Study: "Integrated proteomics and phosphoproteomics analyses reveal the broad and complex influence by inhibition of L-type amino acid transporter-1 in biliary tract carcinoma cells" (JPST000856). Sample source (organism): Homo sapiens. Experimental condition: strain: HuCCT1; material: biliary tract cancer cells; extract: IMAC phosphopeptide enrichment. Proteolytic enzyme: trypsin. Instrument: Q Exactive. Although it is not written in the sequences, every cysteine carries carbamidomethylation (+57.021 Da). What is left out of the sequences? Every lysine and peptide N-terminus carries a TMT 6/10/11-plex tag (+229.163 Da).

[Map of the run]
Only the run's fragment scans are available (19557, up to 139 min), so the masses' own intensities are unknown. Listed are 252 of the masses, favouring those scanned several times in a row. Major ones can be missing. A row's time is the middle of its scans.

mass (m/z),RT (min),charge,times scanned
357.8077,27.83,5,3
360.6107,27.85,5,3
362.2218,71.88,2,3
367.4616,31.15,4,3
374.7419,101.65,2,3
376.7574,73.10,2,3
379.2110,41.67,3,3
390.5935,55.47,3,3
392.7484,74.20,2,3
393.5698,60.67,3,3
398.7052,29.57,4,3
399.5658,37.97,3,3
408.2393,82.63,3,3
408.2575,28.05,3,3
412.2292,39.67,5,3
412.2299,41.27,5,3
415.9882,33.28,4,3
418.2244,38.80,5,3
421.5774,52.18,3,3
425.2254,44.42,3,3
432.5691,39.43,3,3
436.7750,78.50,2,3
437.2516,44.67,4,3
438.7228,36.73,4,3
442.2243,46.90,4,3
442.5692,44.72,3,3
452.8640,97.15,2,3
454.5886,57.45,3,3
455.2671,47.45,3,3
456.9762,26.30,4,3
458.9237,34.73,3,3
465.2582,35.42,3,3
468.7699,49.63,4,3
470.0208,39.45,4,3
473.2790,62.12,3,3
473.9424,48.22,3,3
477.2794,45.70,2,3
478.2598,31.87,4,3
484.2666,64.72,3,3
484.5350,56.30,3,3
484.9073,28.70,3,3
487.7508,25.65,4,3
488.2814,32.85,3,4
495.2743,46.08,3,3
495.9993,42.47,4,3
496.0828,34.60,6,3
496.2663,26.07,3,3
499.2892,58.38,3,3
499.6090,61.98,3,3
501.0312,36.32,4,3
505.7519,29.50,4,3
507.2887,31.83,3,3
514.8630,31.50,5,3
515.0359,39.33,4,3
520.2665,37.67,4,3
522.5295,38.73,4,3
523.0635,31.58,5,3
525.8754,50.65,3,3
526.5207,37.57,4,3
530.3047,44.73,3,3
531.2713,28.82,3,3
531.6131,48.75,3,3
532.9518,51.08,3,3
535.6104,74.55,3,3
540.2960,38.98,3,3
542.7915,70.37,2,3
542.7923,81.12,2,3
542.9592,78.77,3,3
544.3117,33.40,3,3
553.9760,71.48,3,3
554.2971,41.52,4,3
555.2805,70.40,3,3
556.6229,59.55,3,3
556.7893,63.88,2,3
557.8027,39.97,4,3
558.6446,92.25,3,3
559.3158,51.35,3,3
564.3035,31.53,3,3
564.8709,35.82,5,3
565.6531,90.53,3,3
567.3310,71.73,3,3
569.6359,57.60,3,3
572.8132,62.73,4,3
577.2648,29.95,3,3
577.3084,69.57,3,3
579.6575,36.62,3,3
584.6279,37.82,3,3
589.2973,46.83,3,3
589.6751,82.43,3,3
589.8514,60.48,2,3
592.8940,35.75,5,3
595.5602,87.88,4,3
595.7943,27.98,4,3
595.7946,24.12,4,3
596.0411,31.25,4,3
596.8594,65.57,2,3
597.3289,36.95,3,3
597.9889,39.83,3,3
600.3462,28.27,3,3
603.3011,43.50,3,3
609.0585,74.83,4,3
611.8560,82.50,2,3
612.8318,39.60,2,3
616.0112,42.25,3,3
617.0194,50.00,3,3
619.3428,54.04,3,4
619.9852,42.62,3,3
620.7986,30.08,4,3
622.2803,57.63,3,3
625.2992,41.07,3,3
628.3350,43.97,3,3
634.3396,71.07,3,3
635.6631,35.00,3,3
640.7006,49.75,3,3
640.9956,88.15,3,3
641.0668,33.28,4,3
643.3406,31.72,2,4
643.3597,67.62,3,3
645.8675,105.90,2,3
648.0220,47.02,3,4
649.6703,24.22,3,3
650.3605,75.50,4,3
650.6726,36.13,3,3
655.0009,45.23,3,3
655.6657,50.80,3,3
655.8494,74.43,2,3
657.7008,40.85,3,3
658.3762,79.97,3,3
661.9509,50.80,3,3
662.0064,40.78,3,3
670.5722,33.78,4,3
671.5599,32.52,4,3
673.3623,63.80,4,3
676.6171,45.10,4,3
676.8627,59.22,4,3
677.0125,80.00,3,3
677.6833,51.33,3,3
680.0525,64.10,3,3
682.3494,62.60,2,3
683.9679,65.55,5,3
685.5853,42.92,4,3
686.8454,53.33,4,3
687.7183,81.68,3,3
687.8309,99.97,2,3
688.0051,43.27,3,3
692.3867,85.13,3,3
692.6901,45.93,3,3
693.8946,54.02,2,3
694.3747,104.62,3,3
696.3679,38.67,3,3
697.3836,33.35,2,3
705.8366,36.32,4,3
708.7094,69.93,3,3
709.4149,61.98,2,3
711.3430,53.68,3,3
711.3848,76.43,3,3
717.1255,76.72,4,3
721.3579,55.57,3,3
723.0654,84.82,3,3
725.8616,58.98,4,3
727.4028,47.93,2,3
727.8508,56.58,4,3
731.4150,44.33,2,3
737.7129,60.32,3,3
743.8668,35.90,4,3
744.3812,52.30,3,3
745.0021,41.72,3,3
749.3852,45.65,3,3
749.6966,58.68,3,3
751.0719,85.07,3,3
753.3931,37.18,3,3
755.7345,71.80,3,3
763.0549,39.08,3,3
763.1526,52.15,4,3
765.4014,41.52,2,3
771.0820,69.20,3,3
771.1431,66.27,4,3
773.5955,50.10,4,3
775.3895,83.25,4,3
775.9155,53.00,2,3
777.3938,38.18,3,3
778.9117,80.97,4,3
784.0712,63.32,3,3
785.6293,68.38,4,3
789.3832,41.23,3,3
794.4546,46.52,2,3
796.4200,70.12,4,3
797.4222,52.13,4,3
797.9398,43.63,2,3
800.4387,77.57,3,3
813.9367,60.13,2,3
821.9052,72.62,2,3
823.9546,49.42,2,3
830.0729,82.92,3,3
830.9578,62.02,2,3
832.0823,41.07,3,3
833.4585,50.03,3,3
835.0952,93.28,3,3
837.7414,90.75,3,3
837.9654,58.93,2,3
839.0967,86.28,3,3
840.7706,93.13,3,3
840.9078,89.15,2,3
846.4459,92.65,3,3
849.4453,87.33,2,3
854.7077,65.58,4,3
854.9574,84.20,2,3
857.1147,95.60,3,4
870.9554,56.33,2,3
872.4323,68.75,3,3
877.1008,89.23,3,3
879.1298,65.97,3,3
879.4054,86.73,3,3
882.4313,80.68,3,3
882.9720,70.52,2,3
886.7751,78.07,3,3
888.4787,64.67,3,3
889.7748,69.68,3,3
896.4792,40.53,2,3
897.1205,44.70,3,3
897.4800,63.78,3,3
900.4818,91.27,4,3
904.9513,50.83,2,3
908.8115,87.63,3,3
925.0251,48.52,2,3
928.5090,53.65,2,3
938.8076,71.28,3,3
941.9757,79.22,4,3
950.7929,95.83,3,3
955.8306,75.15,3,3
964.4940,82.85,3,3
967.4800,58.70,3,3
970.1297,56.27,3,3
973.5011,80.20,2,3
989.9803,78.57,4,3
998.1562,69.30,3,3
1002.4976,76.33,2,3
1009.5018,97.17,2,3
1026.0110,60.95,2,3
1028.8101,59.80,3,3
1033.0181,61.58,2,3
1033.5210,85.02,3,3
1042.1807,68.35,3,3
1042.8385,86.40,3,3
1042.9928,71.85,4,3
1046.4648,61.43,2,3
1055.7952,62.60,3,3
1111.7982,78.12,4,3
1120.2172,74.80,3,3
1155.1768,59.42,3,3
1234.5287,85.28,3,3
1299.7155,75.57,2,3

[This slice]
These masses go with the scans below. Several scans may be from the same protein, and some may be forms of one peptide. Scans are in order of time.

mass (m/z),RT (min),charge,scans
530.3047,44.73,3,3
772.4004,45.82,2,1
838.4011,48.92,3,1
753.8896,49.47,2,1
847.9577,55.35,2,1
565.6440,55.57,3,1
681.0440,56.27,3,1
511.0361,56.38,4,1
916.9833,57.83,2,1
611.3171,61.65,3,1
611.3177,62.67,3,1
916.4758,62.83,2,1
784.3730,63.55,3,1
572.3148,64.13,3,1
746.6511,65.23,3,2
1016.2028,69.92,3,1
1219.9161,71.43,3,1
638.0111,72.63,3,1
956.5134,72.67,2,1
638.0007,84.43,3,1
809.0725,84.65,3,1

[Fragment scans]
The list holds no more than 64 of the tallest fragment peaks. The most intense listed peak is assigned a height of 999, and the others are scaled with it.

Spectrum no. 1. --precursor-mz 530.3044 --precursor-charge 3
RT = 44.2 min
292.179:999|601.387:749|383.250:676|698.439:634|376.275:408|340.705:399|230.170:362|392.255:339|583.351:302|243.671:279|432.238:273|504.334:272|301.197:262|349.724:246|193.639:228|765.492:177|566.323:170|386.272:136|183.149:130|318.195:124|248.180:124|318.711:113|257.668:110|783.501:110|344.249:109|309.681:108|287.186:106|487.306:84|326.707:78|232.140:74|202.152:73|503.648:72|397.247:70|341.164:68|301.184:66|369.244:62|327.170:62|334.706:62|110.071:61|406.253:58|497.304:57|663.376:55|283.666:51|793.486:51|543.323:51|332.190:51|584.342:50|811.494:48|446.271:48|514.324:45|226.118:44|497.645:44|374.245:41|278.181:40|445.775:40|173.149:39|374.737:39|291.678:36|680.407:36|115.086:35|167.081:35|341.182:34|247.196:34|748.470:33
First choice: RQS(ph)PLPPQK, confident
Labelled peaks:
* 193.639 = b1++
* 226.118 = int PQ
* 230.170 = cleaved tag
* 257.668 = b2++
* 292.179 = b3-H3PO4++
* 301.197 = y3++
* 340.705 = b4-H3PO4++
* 341.164 = b3++
* 349.724 = y4++
* 376.275 = y1+
* 386.272 = b1+
* 397.247 = b5-H3PO4++
* 445.775 = b6-H3PO4++
* 487.306 = y2-NH3+
* 497.304 = b2-NH3+
* 497.645 = parent-H3PO4+++
* 504.334 = y2+
* 514.324 = b2+
* 583.351 = b3-H3PO4+
* 601.387 = y3+
* 680.407 = b4-H3PO4+
* 698.439 = y4+
* 793.486 = b5-H3PO4+

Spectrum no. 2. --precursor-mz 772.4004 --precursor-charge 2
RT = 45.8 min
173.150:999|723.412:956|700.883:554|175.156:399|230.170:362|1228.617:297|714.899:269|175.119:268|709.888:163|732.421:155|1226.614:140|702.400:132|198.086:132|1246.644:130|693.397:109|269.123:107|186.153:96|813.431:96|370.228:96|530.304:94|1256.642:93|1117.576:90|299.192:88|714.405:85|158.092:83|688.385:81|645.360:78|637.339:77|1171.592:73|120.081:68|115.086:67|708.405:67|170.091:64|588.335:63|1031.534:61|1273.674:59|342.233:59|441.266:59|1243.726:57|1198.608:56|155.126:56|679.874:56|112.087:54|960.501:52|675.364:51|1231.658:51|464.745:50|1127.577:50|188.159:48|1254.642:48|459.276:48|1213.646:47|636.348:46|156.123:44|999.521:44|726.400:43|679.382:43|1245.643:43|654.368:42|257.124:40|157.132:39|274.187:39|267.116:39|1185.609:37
First choice: EQEEPGGTQALR, possible
Labelled peaks:
* 112.087 = imm(R-NH3)
* 158.092 = y1-NH3+
* 175.119 = y1+
* 230.170 = cleaved tag
* 459.276 = a2+
* 464.745 = y9++
* 588.335 = y5+
* 645.360 = y6+
* 702.400 = y7+
* 1185.609 = y11+

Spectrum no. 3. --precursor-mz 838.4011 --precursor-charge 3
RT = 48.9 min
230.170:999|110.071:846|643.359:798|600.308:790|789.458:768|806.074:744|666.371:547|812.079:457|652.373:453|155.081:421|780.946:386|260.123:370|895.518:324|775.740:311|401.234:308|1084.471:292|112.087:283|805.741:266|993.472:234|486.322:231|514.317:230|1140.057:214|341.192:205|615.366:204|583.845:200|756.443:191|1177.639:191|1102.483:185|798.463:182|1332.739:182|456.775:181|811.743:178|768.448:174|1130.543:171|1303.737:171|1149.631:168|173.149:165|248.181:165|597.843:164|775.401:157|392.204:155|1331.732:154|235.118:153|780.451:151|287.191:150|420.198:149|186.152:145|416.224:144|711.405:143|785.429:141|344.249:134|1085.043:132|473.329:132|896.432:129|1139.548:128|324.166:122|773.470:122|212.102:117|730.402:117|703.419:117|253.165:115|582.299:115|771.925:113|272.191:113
First choice: GNLELRPGGAHPGTCS(ph)PSRPGS, probable
Labelled peaks:
* 110.071 = imm(H)
* 112.087 = imm(R-NH3)
* 212.102 = int PGG
* 230.170 = cleaved tag
* 260.123 = y3+
* 287.191 = b1+
* 341.192 = int PSR
* 401.234 = b2+
* 416.224 = y4+
* 420.198 = int PGGAH
* 456.775 = b6++
* 486.322 = a3+
* 514.317 = b3+
* 582.299 = y6-H2O+
* 597.843 = b10++
* 600.308 = y6+
* 615.366 = a4+
* 643.359 = b4+
* 666.371 = b11++
* 756.443 = b5+
* 805.741 = parent-H3PO4+++
* 806.074 = parent-H3PO4+++ iso1
* 895.518 = b6-NH3+
* 1084.471 = y11-H3PO4+
* 1177.639 = b10-NH3+
* 1303.737 = a11+
* 1331.732 = b11+
* 1332.739 = b11+ iso1

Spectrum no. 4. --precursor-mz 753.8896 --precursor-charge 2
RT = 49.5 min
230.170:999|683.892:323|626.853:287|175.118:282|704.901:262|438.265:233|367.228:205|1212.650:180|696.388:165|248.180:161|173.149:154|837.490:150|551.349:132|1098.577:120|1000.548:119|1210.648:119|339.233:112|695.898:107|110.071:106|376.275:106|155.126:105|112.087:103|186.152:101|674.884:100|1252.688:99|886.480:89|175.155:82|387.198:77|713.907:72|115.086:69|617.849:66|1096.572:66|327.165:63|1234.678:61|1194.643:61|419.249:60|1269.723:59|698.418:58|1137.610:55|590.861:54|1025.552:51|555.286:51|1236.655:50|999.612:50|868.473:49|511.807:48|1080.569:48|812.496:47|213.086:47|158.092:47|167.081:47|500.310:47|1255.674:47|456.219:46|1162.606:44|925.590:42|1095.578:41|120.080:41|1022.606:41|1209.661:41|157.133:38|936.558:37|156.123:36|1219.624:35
First choice: HAIFRVS(ph)PDR, confident
Labelled peaks:
* 110.071 = imm(H)
* 112.087 = imm(R-NH3)
* 120.080 = imm(F)
* 158.092 = y1-NH3+
* 175.118 = y1+
* 230.170 = cleaved tag
* 339.233 = a1+
* 367.228 = b1+
* 387.198 = y3+
* 419.249 = b5-NH3++
* 438.265 = b2+
* 456.219 = y4-H3PO4+
* 511.807 = b7-H3PO4++
* 551.349 = b3+
* 555.286 = y5-H3PO4+
* 617.849 = b9-H3PO4++
* 698.418 = b4+
* 704.901 = parent-H3PO4++
* 837.490 = b5-NH3+
* 936.558 = b6-NH3+
* 1022.606 = b7-H3PO4+
* 1234.678 = b9-H3PO4+

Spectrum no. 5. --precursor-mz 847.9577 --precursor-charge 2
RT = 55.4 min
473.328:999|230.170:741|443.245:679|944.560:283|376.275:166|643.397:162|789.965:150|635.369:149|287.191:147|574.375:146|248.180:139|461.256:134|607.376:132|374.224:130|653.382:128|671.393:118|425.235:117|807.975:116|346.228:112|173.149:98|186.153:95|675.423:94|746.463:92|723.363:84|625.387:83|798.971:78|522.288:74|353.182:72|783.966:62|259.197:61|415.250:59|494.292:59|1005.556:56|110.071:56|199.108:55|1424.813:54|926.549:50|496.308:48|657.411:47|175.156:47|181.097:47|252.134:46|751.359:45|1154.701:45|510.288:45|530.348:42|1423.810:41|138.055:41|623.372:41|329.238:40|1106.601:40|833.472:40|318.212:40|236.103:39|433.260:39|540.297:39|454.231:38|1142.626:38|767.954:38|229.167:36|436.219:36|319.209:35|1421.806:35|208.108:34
First choice: GSS(ph)PLPTATTPK, confident
Labelled peaks:
* 181.097 = int PT-H2O
* 199.108 = int PT
* 230.170 = cleaved tag
* 259.197 = a1+
* 287.191 = b1+
* 346.228 = a2+
* 374.224 = b2+
* 376.275 = y1+
* 415.250 = y6-H2O++
* 443.245 = b3-H3PO4+
* 473.328 = y2+
* 540.297 = b4-H3PO4+
* 574.375 = y3+
* 653.382 = b5-H3PO4+
* 657.411 = y4-H2O+
* 675.423 = y4+
* 723.363 = a5+
* 746.463 = y5+
* 751.359 = b5+
* 798.971 = parent-H3PO4++
* 926.549 = y7-H2O+
* 944.560 = y7+
* 1154.701 = y9+

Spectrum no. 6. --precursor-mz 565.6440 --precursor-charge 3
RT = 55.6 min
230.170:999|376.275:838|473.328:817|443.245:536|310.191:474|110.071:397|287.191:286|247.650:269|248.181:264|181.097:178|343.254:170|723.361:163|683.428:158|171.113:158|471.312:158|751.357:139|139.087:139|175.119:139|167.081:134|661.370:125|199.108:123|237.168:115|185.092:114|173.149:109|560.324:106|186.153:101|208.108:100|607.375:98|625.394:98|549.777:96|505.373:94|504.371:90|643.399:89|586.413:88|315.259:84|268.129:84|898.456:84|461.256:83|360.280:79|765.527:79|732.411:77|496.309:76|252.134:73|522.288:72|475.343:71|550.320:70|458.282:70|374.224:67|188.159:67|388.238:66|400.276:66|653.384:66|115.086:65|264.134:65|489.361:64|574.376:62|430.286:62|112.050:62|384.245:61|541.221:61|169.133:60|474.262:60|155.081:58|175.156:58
Same neutral mass as scan 5, in a different charge state and at about the same time. The peaks in common include scan 5's b1+, b2+, b5+, y1+, y2+ and y3+.
First choice: GSS(ph)PLPTATTPK, confident
Labelled peaks:
* 230.170 = cleaved tag
* 237.168 = y2++
* 287.191 = b1+
* 374.224 = b2+
* 376.275 = y1+
* 443.245 = b3-H3PO4+
* 473.328 = y2+
* 541.221 = b3+
* 574.376 = y3+
* 653.384 = b5-H3PO4+
* 723.361 = a5+
* 751.357 = b5+

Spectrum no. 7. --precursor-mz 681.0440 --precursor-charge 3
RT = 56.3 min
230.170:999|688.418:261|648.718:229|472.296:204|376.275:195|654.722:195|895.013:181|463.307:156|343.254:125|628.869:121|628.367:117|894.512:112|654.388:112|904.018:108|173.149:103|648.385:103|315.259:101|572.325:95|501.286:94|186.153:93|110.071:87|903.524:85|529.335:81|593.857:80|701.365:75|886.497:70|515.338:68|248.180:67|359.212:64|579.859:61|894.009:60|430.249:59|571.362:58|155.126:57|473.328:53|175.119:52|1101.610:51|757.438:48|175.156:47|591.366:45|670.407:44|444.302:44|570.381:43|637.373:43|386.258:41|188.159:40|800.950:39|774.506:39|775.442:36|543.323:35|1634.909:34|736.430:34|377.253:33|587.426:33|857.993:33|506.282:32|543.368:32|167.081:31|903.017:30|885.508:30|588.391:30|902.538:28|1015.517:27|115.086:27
First choice: IEVKEES(ph)PQSK, confident
Labelled peaks:
* 230.170 = cleaved tag
* 315.259 = a1+
* 343.254 = b1+
* 376.275 = y1+
* 444.302 = a2+
* 463.307 = y2+
* 472.296 = b2+
* 529.335 = b5++
* 543.368 = a3+
* 571.362 = b3+
* 591.366 = y3+
* 593.857 = b6++
* 628.367 = b7-H3PO4++
* 628.869 = b7-H3PO4++ iso1
* 648.385 = parent-H3PO4+++
* 648.718 = parent-H3PO4+++ iso1
* 670.407 = y4-H2O+
* 688.418 = y4+
* 736.430 = y9-H3PO4++
* 757.438 = y5-H3PO4+
* 800.950 = y10-H3PO4++
* 1015.517 = y7-H3PO4+

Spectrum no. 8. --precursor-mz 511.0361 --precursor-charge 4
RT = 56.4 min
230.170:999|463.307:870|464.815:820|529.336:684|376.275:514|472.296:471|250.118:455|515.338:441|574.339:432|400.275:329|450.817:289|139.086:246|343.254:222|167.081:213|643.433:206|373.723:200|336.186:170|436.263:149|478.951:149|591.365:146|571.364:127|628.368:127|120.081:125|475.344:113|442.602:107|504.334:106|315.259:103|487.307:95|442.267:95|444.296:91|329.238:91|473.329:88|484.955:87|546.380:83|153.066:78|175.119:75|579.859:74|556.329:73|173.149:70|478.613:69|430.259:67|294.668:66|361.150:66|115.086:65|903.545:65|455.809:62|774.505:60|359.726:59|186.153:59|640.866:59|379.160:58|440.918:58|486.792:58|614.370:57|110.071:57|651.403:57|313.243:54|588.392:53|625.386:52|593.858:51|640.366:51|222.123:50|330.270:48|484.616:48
Same neutral mass as scan 7, at another charge and at about the same time. The peaks in common include that scan's b1+, b2+, b3+, b5++, b6++, y1+, y2+ and y3+.
First choice: IEVKEES(ph)PQSK, confident
Labelled peaks:
* 230.170 = cleaved tag
* 315.259 = a1+
* 343.254 = b1+
* 376.275 = y1+
* 455.809 = b4-H2O++
* 463.307 = y2+
* 464.815 = b4++
* 472.296 = b2+
* 487.307 = int KE
* 529.336 = b5++
* 571.364 = b3+
* 574.339 = y3-NH3+
* 591.365 = y3+
* 593.858 = b6++
* 628.368 = b7-H3PO4++

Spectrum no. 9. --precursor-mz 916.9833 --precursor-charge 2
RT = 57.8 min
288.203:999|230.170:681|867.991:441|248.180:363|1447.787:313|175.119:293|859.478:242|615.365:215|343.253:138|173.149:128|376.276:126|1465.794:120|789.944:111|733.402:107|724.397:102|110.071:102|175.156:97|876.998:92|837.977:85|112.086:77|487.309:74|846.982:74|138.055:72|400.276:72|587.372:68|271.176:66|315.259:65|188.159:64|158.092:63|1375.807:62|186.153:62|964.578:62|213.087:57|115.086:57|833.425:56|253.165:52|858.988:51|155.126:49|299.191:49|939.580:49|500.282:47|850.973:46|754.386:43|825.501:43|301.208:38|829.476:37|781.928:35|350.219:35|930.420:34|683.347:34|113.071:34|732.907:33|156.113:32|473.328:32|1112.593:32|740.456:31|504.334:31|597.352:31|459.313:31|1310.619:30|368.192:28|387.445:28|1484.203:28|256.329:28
First choice: LGSQPIRAS(ph)NPDLR, confident
Labelled peaks:
* 112.086 = imm(R-NH3)
* 158.092 = y1-NH3+
* 175.119 = y1+
* 213.087 = int PD
* 230.170 = cleaved tag
* 271.176 = y2-NH3+
* 288.203 = y2+
* 315.259 = a1+
* 343.253 = b1+
* 400.276 = b2+
* 459.313 = a3+
* 487.309 = b3+
* 500.282 = y4+
* 587.372 = a4+
* 597.352 = b4-H2O+
* 615.365 = b4+
* 683.347 = y6-H3PO4+
* 724.397 = b12-H3PO4++
* 754.386 = y7-H3PO4+
* 825.501 = b6+
* 867.991 = parent-H3PO4++
* 964.578 = b7-NH3+
* 1447.787 = b12-H3PO4+

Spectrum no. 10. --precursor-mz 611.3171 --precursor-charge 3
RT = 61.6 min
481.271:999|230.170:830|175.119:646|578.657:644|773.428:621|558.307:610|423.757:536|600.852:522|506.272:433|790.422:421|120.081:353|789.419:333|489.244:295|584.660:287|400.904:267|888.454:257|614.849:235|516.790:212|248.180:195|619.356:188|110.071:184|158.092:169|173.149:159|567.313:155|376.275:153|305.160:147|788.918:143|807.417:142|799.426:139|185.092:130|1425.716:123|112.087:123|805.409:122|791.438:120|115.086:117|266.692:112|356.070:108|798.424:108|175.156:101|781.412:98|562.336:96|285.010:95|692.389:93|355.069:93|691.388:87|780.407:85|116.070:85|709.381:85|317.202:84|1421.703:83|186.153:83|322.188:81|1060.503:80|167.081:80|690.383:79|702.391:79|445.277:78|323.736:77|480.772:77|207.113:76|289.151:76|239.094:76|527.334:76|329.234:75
First choice: SKGDDAT(ph)LPSFR, confident
Labelled peaks:
* 112.087 = imm(R-NH3)
* 120.081 = imm(F)
* 158.092 = y1-NH3+
* 167.081 = int PS-H2O
* 175.119 = y1+
* 185.092 = int PS
* 230.170 = cleaved tag
* 305.160 = y2-NH3+
* 317.202 = b1+
* 322.188 = y2+
* 423.757 = b4++
* 481.271 = b5++
* 489.244 = y4-NH3+
* 506.272 = y4+
* 516.790 = b6++
* 558.307 = b7-H3PO4++
* 578.657 = parent-H3PO4+++
* 614.849 = b8-H3PO4++
* 619.356 = y5+
* 702.391 = y6-H3PO4+
* 709.381 = y11-H3PO4++
* 773.428 = y7-H3PO4+
* 888.454 = y8-H3PO4+
* 1060.503 = y10-H3PO4+

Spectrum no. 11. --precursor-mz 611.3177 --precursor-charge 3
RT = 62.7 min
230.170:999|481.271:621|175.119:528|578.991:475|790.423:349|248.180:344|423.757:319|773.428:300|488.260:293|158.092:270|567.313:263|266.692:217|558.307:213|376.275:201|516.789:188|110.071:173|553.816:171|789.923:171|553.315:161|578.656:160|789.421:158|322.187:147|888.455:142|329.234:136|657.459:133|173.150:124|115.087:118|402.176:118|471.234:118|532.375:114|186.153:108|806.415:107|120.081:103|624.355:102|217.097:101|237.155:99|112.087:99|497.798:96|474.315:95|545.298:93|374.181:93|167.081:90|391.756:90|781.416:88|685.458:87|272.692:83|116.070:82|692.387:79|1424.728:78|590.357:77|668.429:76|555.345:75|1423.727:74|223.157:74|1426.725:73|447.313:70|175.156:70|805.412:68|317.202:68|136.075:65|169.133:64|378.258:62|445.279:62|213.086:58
Same precursor as scan 10. A modification may sit on another residue here, which would move the fragments between the two sites. Recurring here: scan 10's b1+, b4++, b5++, b6++, y1+ and y2+.
First choice: SKGDDATLPS(ph)FR, probable / SKGDDAT(ph)LPSFR, unlikely
Labelled peaks for the first candidate:
* 112.087 = imm(R-NH3)
* 120.081 = imm(F)
* 158.092 = y1-NH3+
* 175.119 = y1+
* 230.170 = cleaved tag
* 317.202 = b1+
* 322.187 = y2+
* 423.757 = b4++
* 481.271 = b5++
* 488.260 = y4-H3PO4+
* 516.789 = b6++
* 558.307 = b7-H2O++
* 567.313 = b7++
* 578.656 = parent-H3PO4+++
* 773.428 = y7-H3PO4+
* 888.455 = y8-H3PO4+

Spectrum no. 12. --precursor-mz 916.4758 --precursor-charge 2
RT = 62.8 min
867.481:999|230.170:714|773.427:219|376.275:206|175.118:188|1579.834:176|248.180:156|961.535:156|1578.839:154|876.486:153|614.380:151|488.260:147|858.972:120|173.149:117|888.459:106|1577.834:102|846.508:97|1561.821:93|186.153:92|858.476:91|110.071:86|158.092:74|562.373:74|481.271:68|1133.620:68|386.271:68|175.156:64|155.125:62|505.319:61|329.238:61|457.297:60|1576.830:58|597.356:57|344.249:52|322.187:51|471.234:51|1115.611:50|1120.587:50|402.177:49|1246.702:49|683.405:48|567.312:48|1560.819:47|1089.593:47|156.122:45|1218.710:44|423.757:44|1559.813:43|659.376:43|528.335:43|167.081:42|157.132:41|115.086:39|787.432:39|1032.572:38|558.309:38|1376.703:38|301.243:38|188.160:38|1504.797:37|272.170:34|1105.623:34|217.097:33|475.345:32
Same neutral mass as scan 11, at another charge and at about the same time. Shared peaks include that scan's b7++, y1+ and y2+.
First choice: SKGDDATLPS(ph)FR, confident
Labelled peaks:
* 158.092 = y1-NH3+
* 175.118 = y1+
* 230.170 = cleaved tag
* 322.187 = y2+
* 488.260 = y4-H3PO4+
* 558.309 = b7-H2O++
* 567.312 = b7++
* 773.427 = y7-H3PO4+
* 846.508 = b4+
* 867.481 = parent-H3PO4++
* 888.459 = y8-H3PO4+
* 961.535 = b5+
* 1032.572 = b6+
* 1105.623 = a7+
* 1115.611 = b7-H2O+
* 1133.620 = b7+
* 1218.710 = a8+
* 1246.702 = b8+

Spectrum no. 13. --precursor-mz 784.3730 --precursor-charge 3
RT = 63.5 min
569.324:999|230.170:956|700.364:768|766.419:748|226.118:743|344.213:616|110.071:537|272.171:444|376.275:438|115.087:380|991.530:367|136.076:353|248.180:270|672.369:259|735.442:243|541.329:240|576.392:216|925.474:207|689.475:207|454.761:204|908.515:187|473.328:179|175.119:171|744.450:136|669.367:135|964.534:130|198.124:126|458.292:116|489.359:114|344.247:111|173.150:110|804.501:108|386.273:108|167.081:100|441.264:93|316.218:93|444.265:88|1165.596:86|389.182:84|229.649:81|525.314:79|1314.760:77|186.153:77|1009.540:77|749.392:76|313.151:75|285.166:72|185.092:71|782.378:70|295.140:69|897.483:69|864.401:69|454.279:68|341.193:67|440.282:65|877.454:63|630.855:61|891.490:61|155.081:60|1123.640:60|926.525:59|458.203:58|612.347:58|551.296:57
First choice: NPQMPQYSSPQPGSALS(ph)PR, confident
Labelled peaks:
* 136.076 = imm(Y)
* 155.081 = int PG
* 167.081 = int SP-H2O
* 175.119 = y1+
* 185.092 = int SP
* 198.124 = int PQ-CO
* 226.118 = int PQ
* 230.170 = cleaved tag
* 272.171 = y2+
* 295.140 = int SPQ-H2O
* 313.151 = int SPQ
* 316.218 = a1+
* 341.193 = y3-H3PO4+
* 344.213 = b1+
* 389.182 = int PQY
* 441.264 = b2+
* 454.279 = y4-H3PO4+
* 525.314 = y5-H3PO4+
* 541.329 = a3+
* 569.324 = b3+
* 612.347 = y6-H3PO4+
* 669.367 = y7-H3PO4+
* 672.369 = a4+
* 700.364 = b4+
* 766.419 = y8-H3PO4+
* 864.401 = y8+
* 897.483 = a6+
* 925.474 = b6+
* 991.530 = y10-H3PO4+
* 1165.596 = y12-H3PO4+

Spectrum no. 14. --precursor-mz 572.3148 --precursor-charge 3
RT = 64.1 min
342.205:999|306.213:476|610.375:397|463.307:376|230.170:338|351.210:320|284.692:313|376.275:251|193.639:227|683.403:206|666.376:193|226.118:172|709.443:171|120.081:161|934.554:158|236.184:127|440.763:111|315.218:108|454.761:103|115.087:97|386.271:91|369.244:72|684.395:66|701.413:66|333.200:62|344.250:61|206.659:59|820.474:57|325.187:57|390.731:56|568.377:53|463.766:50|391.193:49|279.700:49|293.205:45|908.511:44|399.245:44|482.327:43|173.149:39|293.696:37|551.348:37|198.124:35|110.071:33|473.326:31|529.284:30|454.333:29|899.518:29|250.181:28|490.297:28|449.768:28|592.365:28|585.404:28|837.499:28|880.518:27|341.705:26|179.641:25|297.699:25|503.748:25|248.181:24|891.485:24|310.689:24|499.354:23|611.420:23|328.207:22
First choice: RIS(ph)DPQVFSK, confident
Labelled peaks:
* 120.081 = imm(F)
* 193.639 = b1++
* 198.124 = int PQ-CO
* 226.118 = int PQ
* 230.170 = cleaved tag
* 250.181 = b2++
* 284.692 = b3-H3PO4++
* 325.187 = int PQV
* 342.205 = b4-H3PO4++
* 376.275 = y1+
* 386.271 = b1+
* 390.731 = b5-H3PO4++
* 391.193 = b4++
* 454.761 = b6-H3PO4++
* 463.307 = y2+
* 482.327 = b2-NH3+
* 499.354 = b2+
* 503.748 = b6++
* 568.377 = b3-H3PO4+
* 592.365 = y3-H2O+
* 610.375 = y3+
* 683.403 = b4-H3PO4+
* 709.443 = y4+
* 820.474 = y5-NH3+
* 837.499 = y5+
* 908.511 = b6-H3PO4+
* 934.554 = y6+

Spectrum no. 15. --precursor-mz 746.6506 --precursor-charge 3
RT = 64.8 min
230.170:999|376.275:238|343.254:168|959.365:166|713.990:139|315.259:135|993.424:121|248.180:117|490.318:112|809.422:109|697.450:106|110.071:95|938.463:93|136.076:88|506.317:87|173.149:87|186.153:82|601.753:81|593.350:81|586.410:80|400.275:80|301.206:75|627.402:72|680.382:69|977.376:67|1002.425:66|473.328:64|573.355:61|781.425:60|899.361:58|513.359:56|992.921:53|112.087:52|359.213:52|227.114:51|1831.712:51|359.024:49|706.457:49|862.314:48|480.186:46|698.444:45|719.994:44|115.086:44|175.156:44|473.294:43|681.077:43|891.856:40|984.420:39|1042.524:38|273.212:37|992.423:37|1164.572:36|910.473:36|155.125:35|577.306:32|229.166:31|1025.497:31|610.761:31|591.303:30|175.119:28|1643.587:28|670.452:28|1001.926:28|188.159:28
First choice: no reliable match

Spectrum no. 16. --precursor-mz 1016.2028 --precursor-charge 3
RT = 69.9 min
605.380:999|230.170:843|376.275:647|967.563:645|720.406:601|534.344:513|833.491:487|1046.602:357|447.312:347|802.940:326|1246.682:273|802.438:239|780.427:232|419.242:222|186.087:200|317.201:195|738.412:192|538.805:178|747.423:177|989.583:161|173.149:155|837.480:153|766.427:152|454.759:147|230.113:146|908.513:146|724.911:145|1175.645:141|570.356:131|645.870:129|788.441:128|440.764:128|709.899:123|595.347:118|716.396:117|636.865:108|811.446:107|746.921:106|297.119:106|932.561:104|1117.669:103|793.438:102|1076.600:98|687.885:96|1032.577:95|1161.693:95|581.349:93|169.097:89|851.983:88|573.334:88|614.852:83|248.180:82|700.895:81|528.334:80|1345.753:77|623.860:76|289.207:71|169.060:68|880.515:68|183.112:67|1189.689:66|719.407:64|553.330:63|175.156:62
First choice: SPRPTS(ph)APAITQGQVAEGGVLDASAK, likely / SPRPT(ph)SAPAITQGQVAEGGVLDASAK, unlikely
Labelled peaks for the first candidate:
* 169.097 = int AP
* 186.087 = int QG
* 230.113 = int TQ
* 230.170 = cleaved tag
* 289.207 = a1+
* 317.201 = b1+
* 376.275 = y1+
* 419.242 = b6-H3PO4++
* 447.312 = y2+
* 454.759 = b7-H3PO4++
* 534.344 = y3+
* 538.805 = b9-H3PO4++
* 553.330 = b3-NH3+
* 570.356 = b3+
* 595.347 = b10-H3PO4++
* 605.380 = y4+
* 645.870 = b11-H3PO4++
* 709.899 = b12-H3PO4++
* 720.406 = y5+
* 738.412 = b13-H3PO4++
* 802.438 = b14-H3PO4++
* 802.940 = b14-H3PO4++ iso1
* 833.491 = y6+
* 837.480 = b6-H3PO4+
* 908.513 = b7-H3PO4+
* 932.561 = y7+
* 989.583 = y8+
* 1046.602 = y9+
* 1076.600 = b9-H3PO4+
* 1175.645 = y10+
* 1189.689 = b10-H3PO4+
* 1246.682 = y11+
* 1345.753 = y12+

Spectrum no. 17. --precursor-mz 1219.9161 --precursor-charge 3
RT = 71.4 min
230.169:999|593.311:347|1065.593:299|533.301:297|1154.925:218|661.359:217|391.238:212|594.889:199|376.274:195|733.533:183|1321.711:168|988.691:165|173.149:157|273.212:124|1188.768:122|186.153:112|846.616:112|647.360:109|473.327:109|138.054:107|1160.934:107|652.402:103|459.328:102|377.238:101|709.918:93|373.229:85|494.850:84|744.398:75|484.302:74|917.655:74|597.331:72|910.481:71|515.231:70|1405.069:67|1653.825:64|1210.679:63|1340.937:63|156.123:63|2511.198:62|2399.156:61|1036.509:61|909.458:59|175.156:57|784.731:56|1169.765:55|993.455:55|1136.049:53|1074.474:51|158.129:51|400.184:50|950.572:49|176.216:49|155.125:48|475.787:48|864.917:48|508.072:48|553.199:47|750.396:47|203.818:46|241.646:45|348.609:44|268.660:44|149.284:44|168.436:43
First choice: FTDKDQQPS(ph)GS(ph)EGEDDDAEAALKK, confident
Labelled peaks:
* 230.169 = cleaved tag
* 376.274 = y1+
* 377.238 = b1+
* 459.328 = y4++
* 475.787 = b4++
* 494.850 = y5++
* 533.301 = b5++
* 593.311 = b3+
* 594.889 = y7++
* 597.331 = b6++
* 652.402 = y8++
* 661.359 = b7++
* 709.918 = y9++
* 733.533 = y2+
* 744.398 = b9-H3PO4++
* 846.616 = y3+
* 917.655 = y4+
* 950.572 = b4+
* 988.691 = y5+
* 1065.593 = b5+
* 1188.768 = y7+
* 1321.711 = b7+

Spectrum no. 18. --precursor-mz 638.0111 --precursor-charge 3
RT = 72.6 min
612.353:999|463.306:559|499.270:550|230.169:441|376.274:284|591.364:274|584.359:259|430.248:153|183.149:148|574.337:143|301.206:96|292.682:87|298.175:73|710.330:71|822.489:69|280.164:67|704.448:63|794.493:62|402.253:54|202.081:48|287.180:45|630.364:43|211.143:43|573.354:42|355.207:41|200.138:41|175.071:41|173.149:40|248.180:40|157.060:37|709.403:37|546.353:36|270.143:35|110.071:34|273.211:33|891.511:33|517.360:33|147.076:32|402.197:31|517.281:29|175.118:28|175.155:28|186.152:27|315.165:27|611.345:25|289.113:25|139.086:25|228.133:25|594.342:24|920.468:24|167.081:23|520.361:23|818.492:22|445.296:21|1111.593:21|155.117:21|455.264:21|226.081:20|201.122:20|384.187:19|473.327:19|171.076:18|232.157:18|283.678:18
First choice: AES(ph)LPLSSNLQSK, confident
Labelled peaks:
* 147.076 = int SS-CO
* 157.060 = int SS-H2O
* 175.071 = int SS
* 183.149 = int LP-CO
* 200.138 = int NL-CO
* 201.122 = int LS
* 202.081 = int SN
* 211.143 = int LP
* 228.133 = int NL
* 230.169 = cleaved tag
* 232.157 = y2++
* 273.211 = a1+
* 280.164 = int PLS-H2O
* 287.180 = y3-H2O++
* 289.113 = int SSN
* 298.175 = int PLS
* 301.206 = b1+
* 315.165 = int SNL
* 376.274 = y1+
* 402.197 = int LSSN
* 402.253 = a2+
* 430.248 = b2+
* 445.296 = y2-H2O+
* 463.306 = y2+
* 499.270 = b3-H3PO4+
* 573.354 = y3-H2O+
* 574.337 = y3-NH3+
* 591.364 = y3+
* 612.353 = b4-H3PO4+
* 704.448 = y4+
* 709.403 = b5-H3PO4+
* 710.330 = b4+
* 818.492 = y5+
* 822.489 = b6-H3PO4+
* 920.468 = b6+

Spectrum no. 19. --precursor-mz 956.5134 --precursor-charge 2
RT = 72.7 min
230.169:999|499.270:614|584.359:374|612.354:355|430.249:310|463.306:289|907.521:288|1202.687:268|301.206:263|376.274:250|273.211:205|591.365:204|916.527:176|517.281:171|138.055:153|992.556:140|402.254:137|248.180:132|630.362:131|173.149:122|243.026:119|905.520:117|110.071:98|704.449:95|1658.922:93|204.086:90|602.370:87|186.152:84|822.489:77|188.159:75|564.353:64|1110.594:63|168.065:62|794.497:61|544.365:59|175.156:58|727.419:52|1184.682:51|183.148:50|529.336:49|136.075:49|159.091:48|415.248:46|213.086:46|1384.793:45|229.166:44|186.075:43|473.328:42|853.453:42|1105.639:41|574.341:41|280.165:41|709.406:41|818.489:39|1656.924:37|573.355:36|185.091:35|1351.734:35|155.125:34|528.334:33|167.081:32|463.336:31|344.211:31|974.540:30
The same neutral mass as scan 18, at another charge and at about the same time. Shared peaks include that scan's b1+, b2+, y1+, y2+, y3+, y4+ and y5+.
First choice: AES(ph)LPLSSNLQSK, confident
Labelled peaks:
* 230.169 = cleaved tag
* 273.211 = a1+
* 301.206 = b1+
* 376.274 = y1+
* 402.254 = a2+
* 430.249 = b2+
* 463.306 = y2+
* 499.270 = b3-H3PO4+
* 573.355 = y3-H2O+
* 574.341 = y3-NH3+
* 591.365 = y3+
* 612.354 = b4-H3PO4+
* 704.449 = y4+
* 709.406 = b5-H3PO4+
* 818.489 = y5+
* 822.489 = b6-H3PO4+
* 905.520 = y6+
* 907.521 = parent-H3PO4++
* 974.540 = y7-H2O+
* 992.556 = y7+
* 1105.639 = y8+
* 1110.594 = b9-H3PO4+
* 1184.682 = y9-H2O+
* 1202.687 = y9+
* 1351.734 = b11-H3PO4+
* 1384.793 = y11-H3PO4+

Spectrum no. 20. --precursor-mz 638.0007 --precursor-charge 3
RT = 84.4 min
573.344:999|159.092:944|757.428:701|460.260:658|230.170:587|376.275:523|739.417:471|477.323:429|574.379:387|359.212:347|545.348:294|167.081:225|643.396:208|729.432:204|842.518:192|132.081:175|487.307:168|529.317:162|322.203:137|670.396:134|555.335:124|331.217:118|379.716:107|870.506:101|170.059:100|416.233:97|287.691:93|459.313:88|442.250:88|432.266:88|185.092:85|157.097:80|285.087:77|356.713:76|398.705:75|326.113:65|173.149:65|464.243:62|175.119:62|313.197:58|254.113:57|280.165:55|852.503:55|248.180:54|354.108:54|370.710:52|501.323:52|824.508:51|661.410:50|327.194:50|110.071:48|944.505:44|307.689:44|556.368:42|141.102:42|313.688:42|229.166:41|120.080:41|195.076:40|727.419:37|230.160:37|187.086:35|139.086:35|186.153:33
First choice: ETLPSIWDS(ph)PTK, confident
Labelled peaks:
* 157.097 = int PS-CO
* 159.092 = imm(W)
* 167.081 = int PS-H2O
* 185.092 = int PS
* 230.160 = y2-H2O++
* 230.170 = cleaved tag
* 287.691 = y3++
* 322.203 = y4-H3PO4++
* 331.217 = a1+
* 359.212 = b1+
* 376.275 = y1+
* 379.716 = y5-H3PO4++
* 432.266 = a2+
* 442.250 = b2-H2O+
* 459.313 = y2-H2O+
* 460.260 = b2+
* 477.323 = y2+
* 545.348 = a3+
* 555.335 = b3-H2O+
* 556.368 = y3-H2O+
* 573.344 = b3+
* 574.379 = y3+
* 643.396 = y4-H3PO4+
* 670.396 = b4+
* 729.432 = a5+
* 739.417 = b5-H2O+
* 757.428 = b5+
* 842.518 = a6+
* 852.503 = b6-H2O+
* 870.506 = b6+
* 944.505 = y6-H3PO4+

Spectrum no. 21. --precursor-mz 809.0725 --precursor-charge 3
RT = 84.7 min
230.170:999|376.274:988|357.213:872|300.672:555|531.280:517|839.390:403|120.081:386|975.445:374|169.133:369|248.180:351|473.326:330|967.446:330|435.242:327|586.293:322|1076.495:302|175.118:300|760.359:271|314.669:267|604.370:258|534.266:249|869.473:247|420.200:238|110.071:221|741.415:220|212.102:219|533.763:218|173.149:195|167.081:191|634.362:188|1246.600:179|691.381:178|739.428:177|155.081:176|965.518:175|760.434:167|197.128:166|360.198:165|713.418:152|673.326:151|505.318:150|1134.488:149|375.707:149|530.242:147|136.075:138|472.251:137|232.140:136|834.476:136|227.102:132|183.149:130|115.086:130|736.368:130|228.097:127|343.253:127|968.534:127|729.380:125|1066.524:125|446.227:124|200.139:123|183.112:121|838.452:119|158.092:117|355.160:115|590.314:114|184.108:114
First choice: TMS(ph)PIQVLAVTGSASSPEQGR, probable
Labelled peaks:
* 158.092 = y1-NH3+
* 175.118 = y1+
* 230.170 = cleaved tag
* 232.140 = y2+
* 355.160 = int PEQ
* 360.198 = y3+
* 530.242 = y11-NH3++
* 531.280 = b3-H3PO4+
* 586.293 = y5+
* 673.326 = y6+
* 741.415 = b5-H3PO4+
* 760.359 = y7+
* 839.390 = b5+
* 869.473 = b6-H3PO4+
* 967.446 = b6+
* 968.534 = b7-H3PO4+
* 975.445 = y10+
* 1066.524 = b7+
* 1076.495 = y11+
* 1246.600 = y13+

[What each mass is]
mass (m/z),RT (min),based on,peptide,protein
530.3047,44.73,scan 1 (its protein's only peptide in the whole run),RQS(ph)PLPPQK,SET (rests on one peptide)
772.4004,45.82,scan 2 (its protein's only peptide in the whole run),EQEEPGGTQALR (uncertain),"CD300LD-AS1, if the peptide is right (rests on one peptide)"
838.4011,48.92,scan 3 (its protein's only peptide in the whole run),GNLELRPGGAHPGTCS(ph)PSRPGS,CDK5RAP2 (rests on one peptide)
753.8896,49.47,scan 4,HAIFRVS(ph)PDR,FILIP1L
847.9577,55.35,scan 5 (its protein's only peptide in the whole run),GSS(ph)PLPTATTPK,MSTO1 (rests on one peptide)
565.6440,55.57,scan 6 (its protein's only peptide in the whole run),GSS(ph)PLPTATTPK,MSTO1 (rests on one peptide)
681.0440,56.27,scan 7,IEVKEES(ph)PQSK,EPB41
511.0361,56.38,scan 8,IEVKEES(ph)PQSK,EPB41
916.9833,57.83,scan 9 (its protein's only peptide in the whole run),LGSQPIRAS(ph)NPDLR,TNIK (rests on one peptide)
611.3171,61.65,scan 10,SKGDDAT(ph)LPSFR,ARHGAP18
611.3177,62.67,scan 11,SKGDDATLPS(ph)FR (site uncertain),ARHGAP18
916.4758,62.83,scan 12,SKGDDATLPS(ph)FR,ARHGAP18
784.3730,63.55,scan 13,NPQMPQYSSPQPGSALS(ph)PR,ARID1A
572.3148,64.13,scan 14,RIS(ph)DPQVFSK,FILIP1L
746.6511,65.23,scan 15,unknown,-
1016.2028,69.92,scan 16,SPRPTS(ph)APAITQGQVAEGGVLDASAK (site uncertain),EPB41
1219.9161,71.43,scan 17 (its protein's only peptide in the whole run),FTDKDQQPS(ph)GS(ph)EGEDDDAEAALKK,THUMPD1 (rests on one peptide)
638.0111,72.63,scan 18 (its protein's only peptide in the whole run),AES(ph)LPLSSNLQSK,ARHGEF28 (rests on one peptide)
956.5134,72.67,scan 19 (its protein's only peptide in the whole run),AES(ph)LPLSSNLQSK,ARHGEF28 (rests on one peptide)
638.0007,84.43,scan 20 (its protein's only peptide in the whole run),ETLPSIWDS(ph)PTK,ALG5 (rests on one peptide)
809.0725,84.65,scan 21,TMS(ph)PIQVLAVTGSASSPEQGR,FILIP1L

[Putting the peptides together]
- Scans 4, 14 and 21: 3 peptides of Filamin A-interacting protein 1-like (FILIP1L, Q4L180). These scans cover residues 789-798, 998-1018 and 1029-1038 of its 1135 residues.
- Scans 7, 8 and 16: 2 peptides of Protein 4.1 (EPB41, P11171). These scans cover residues 182-192 and 555-580 of its 864 residues.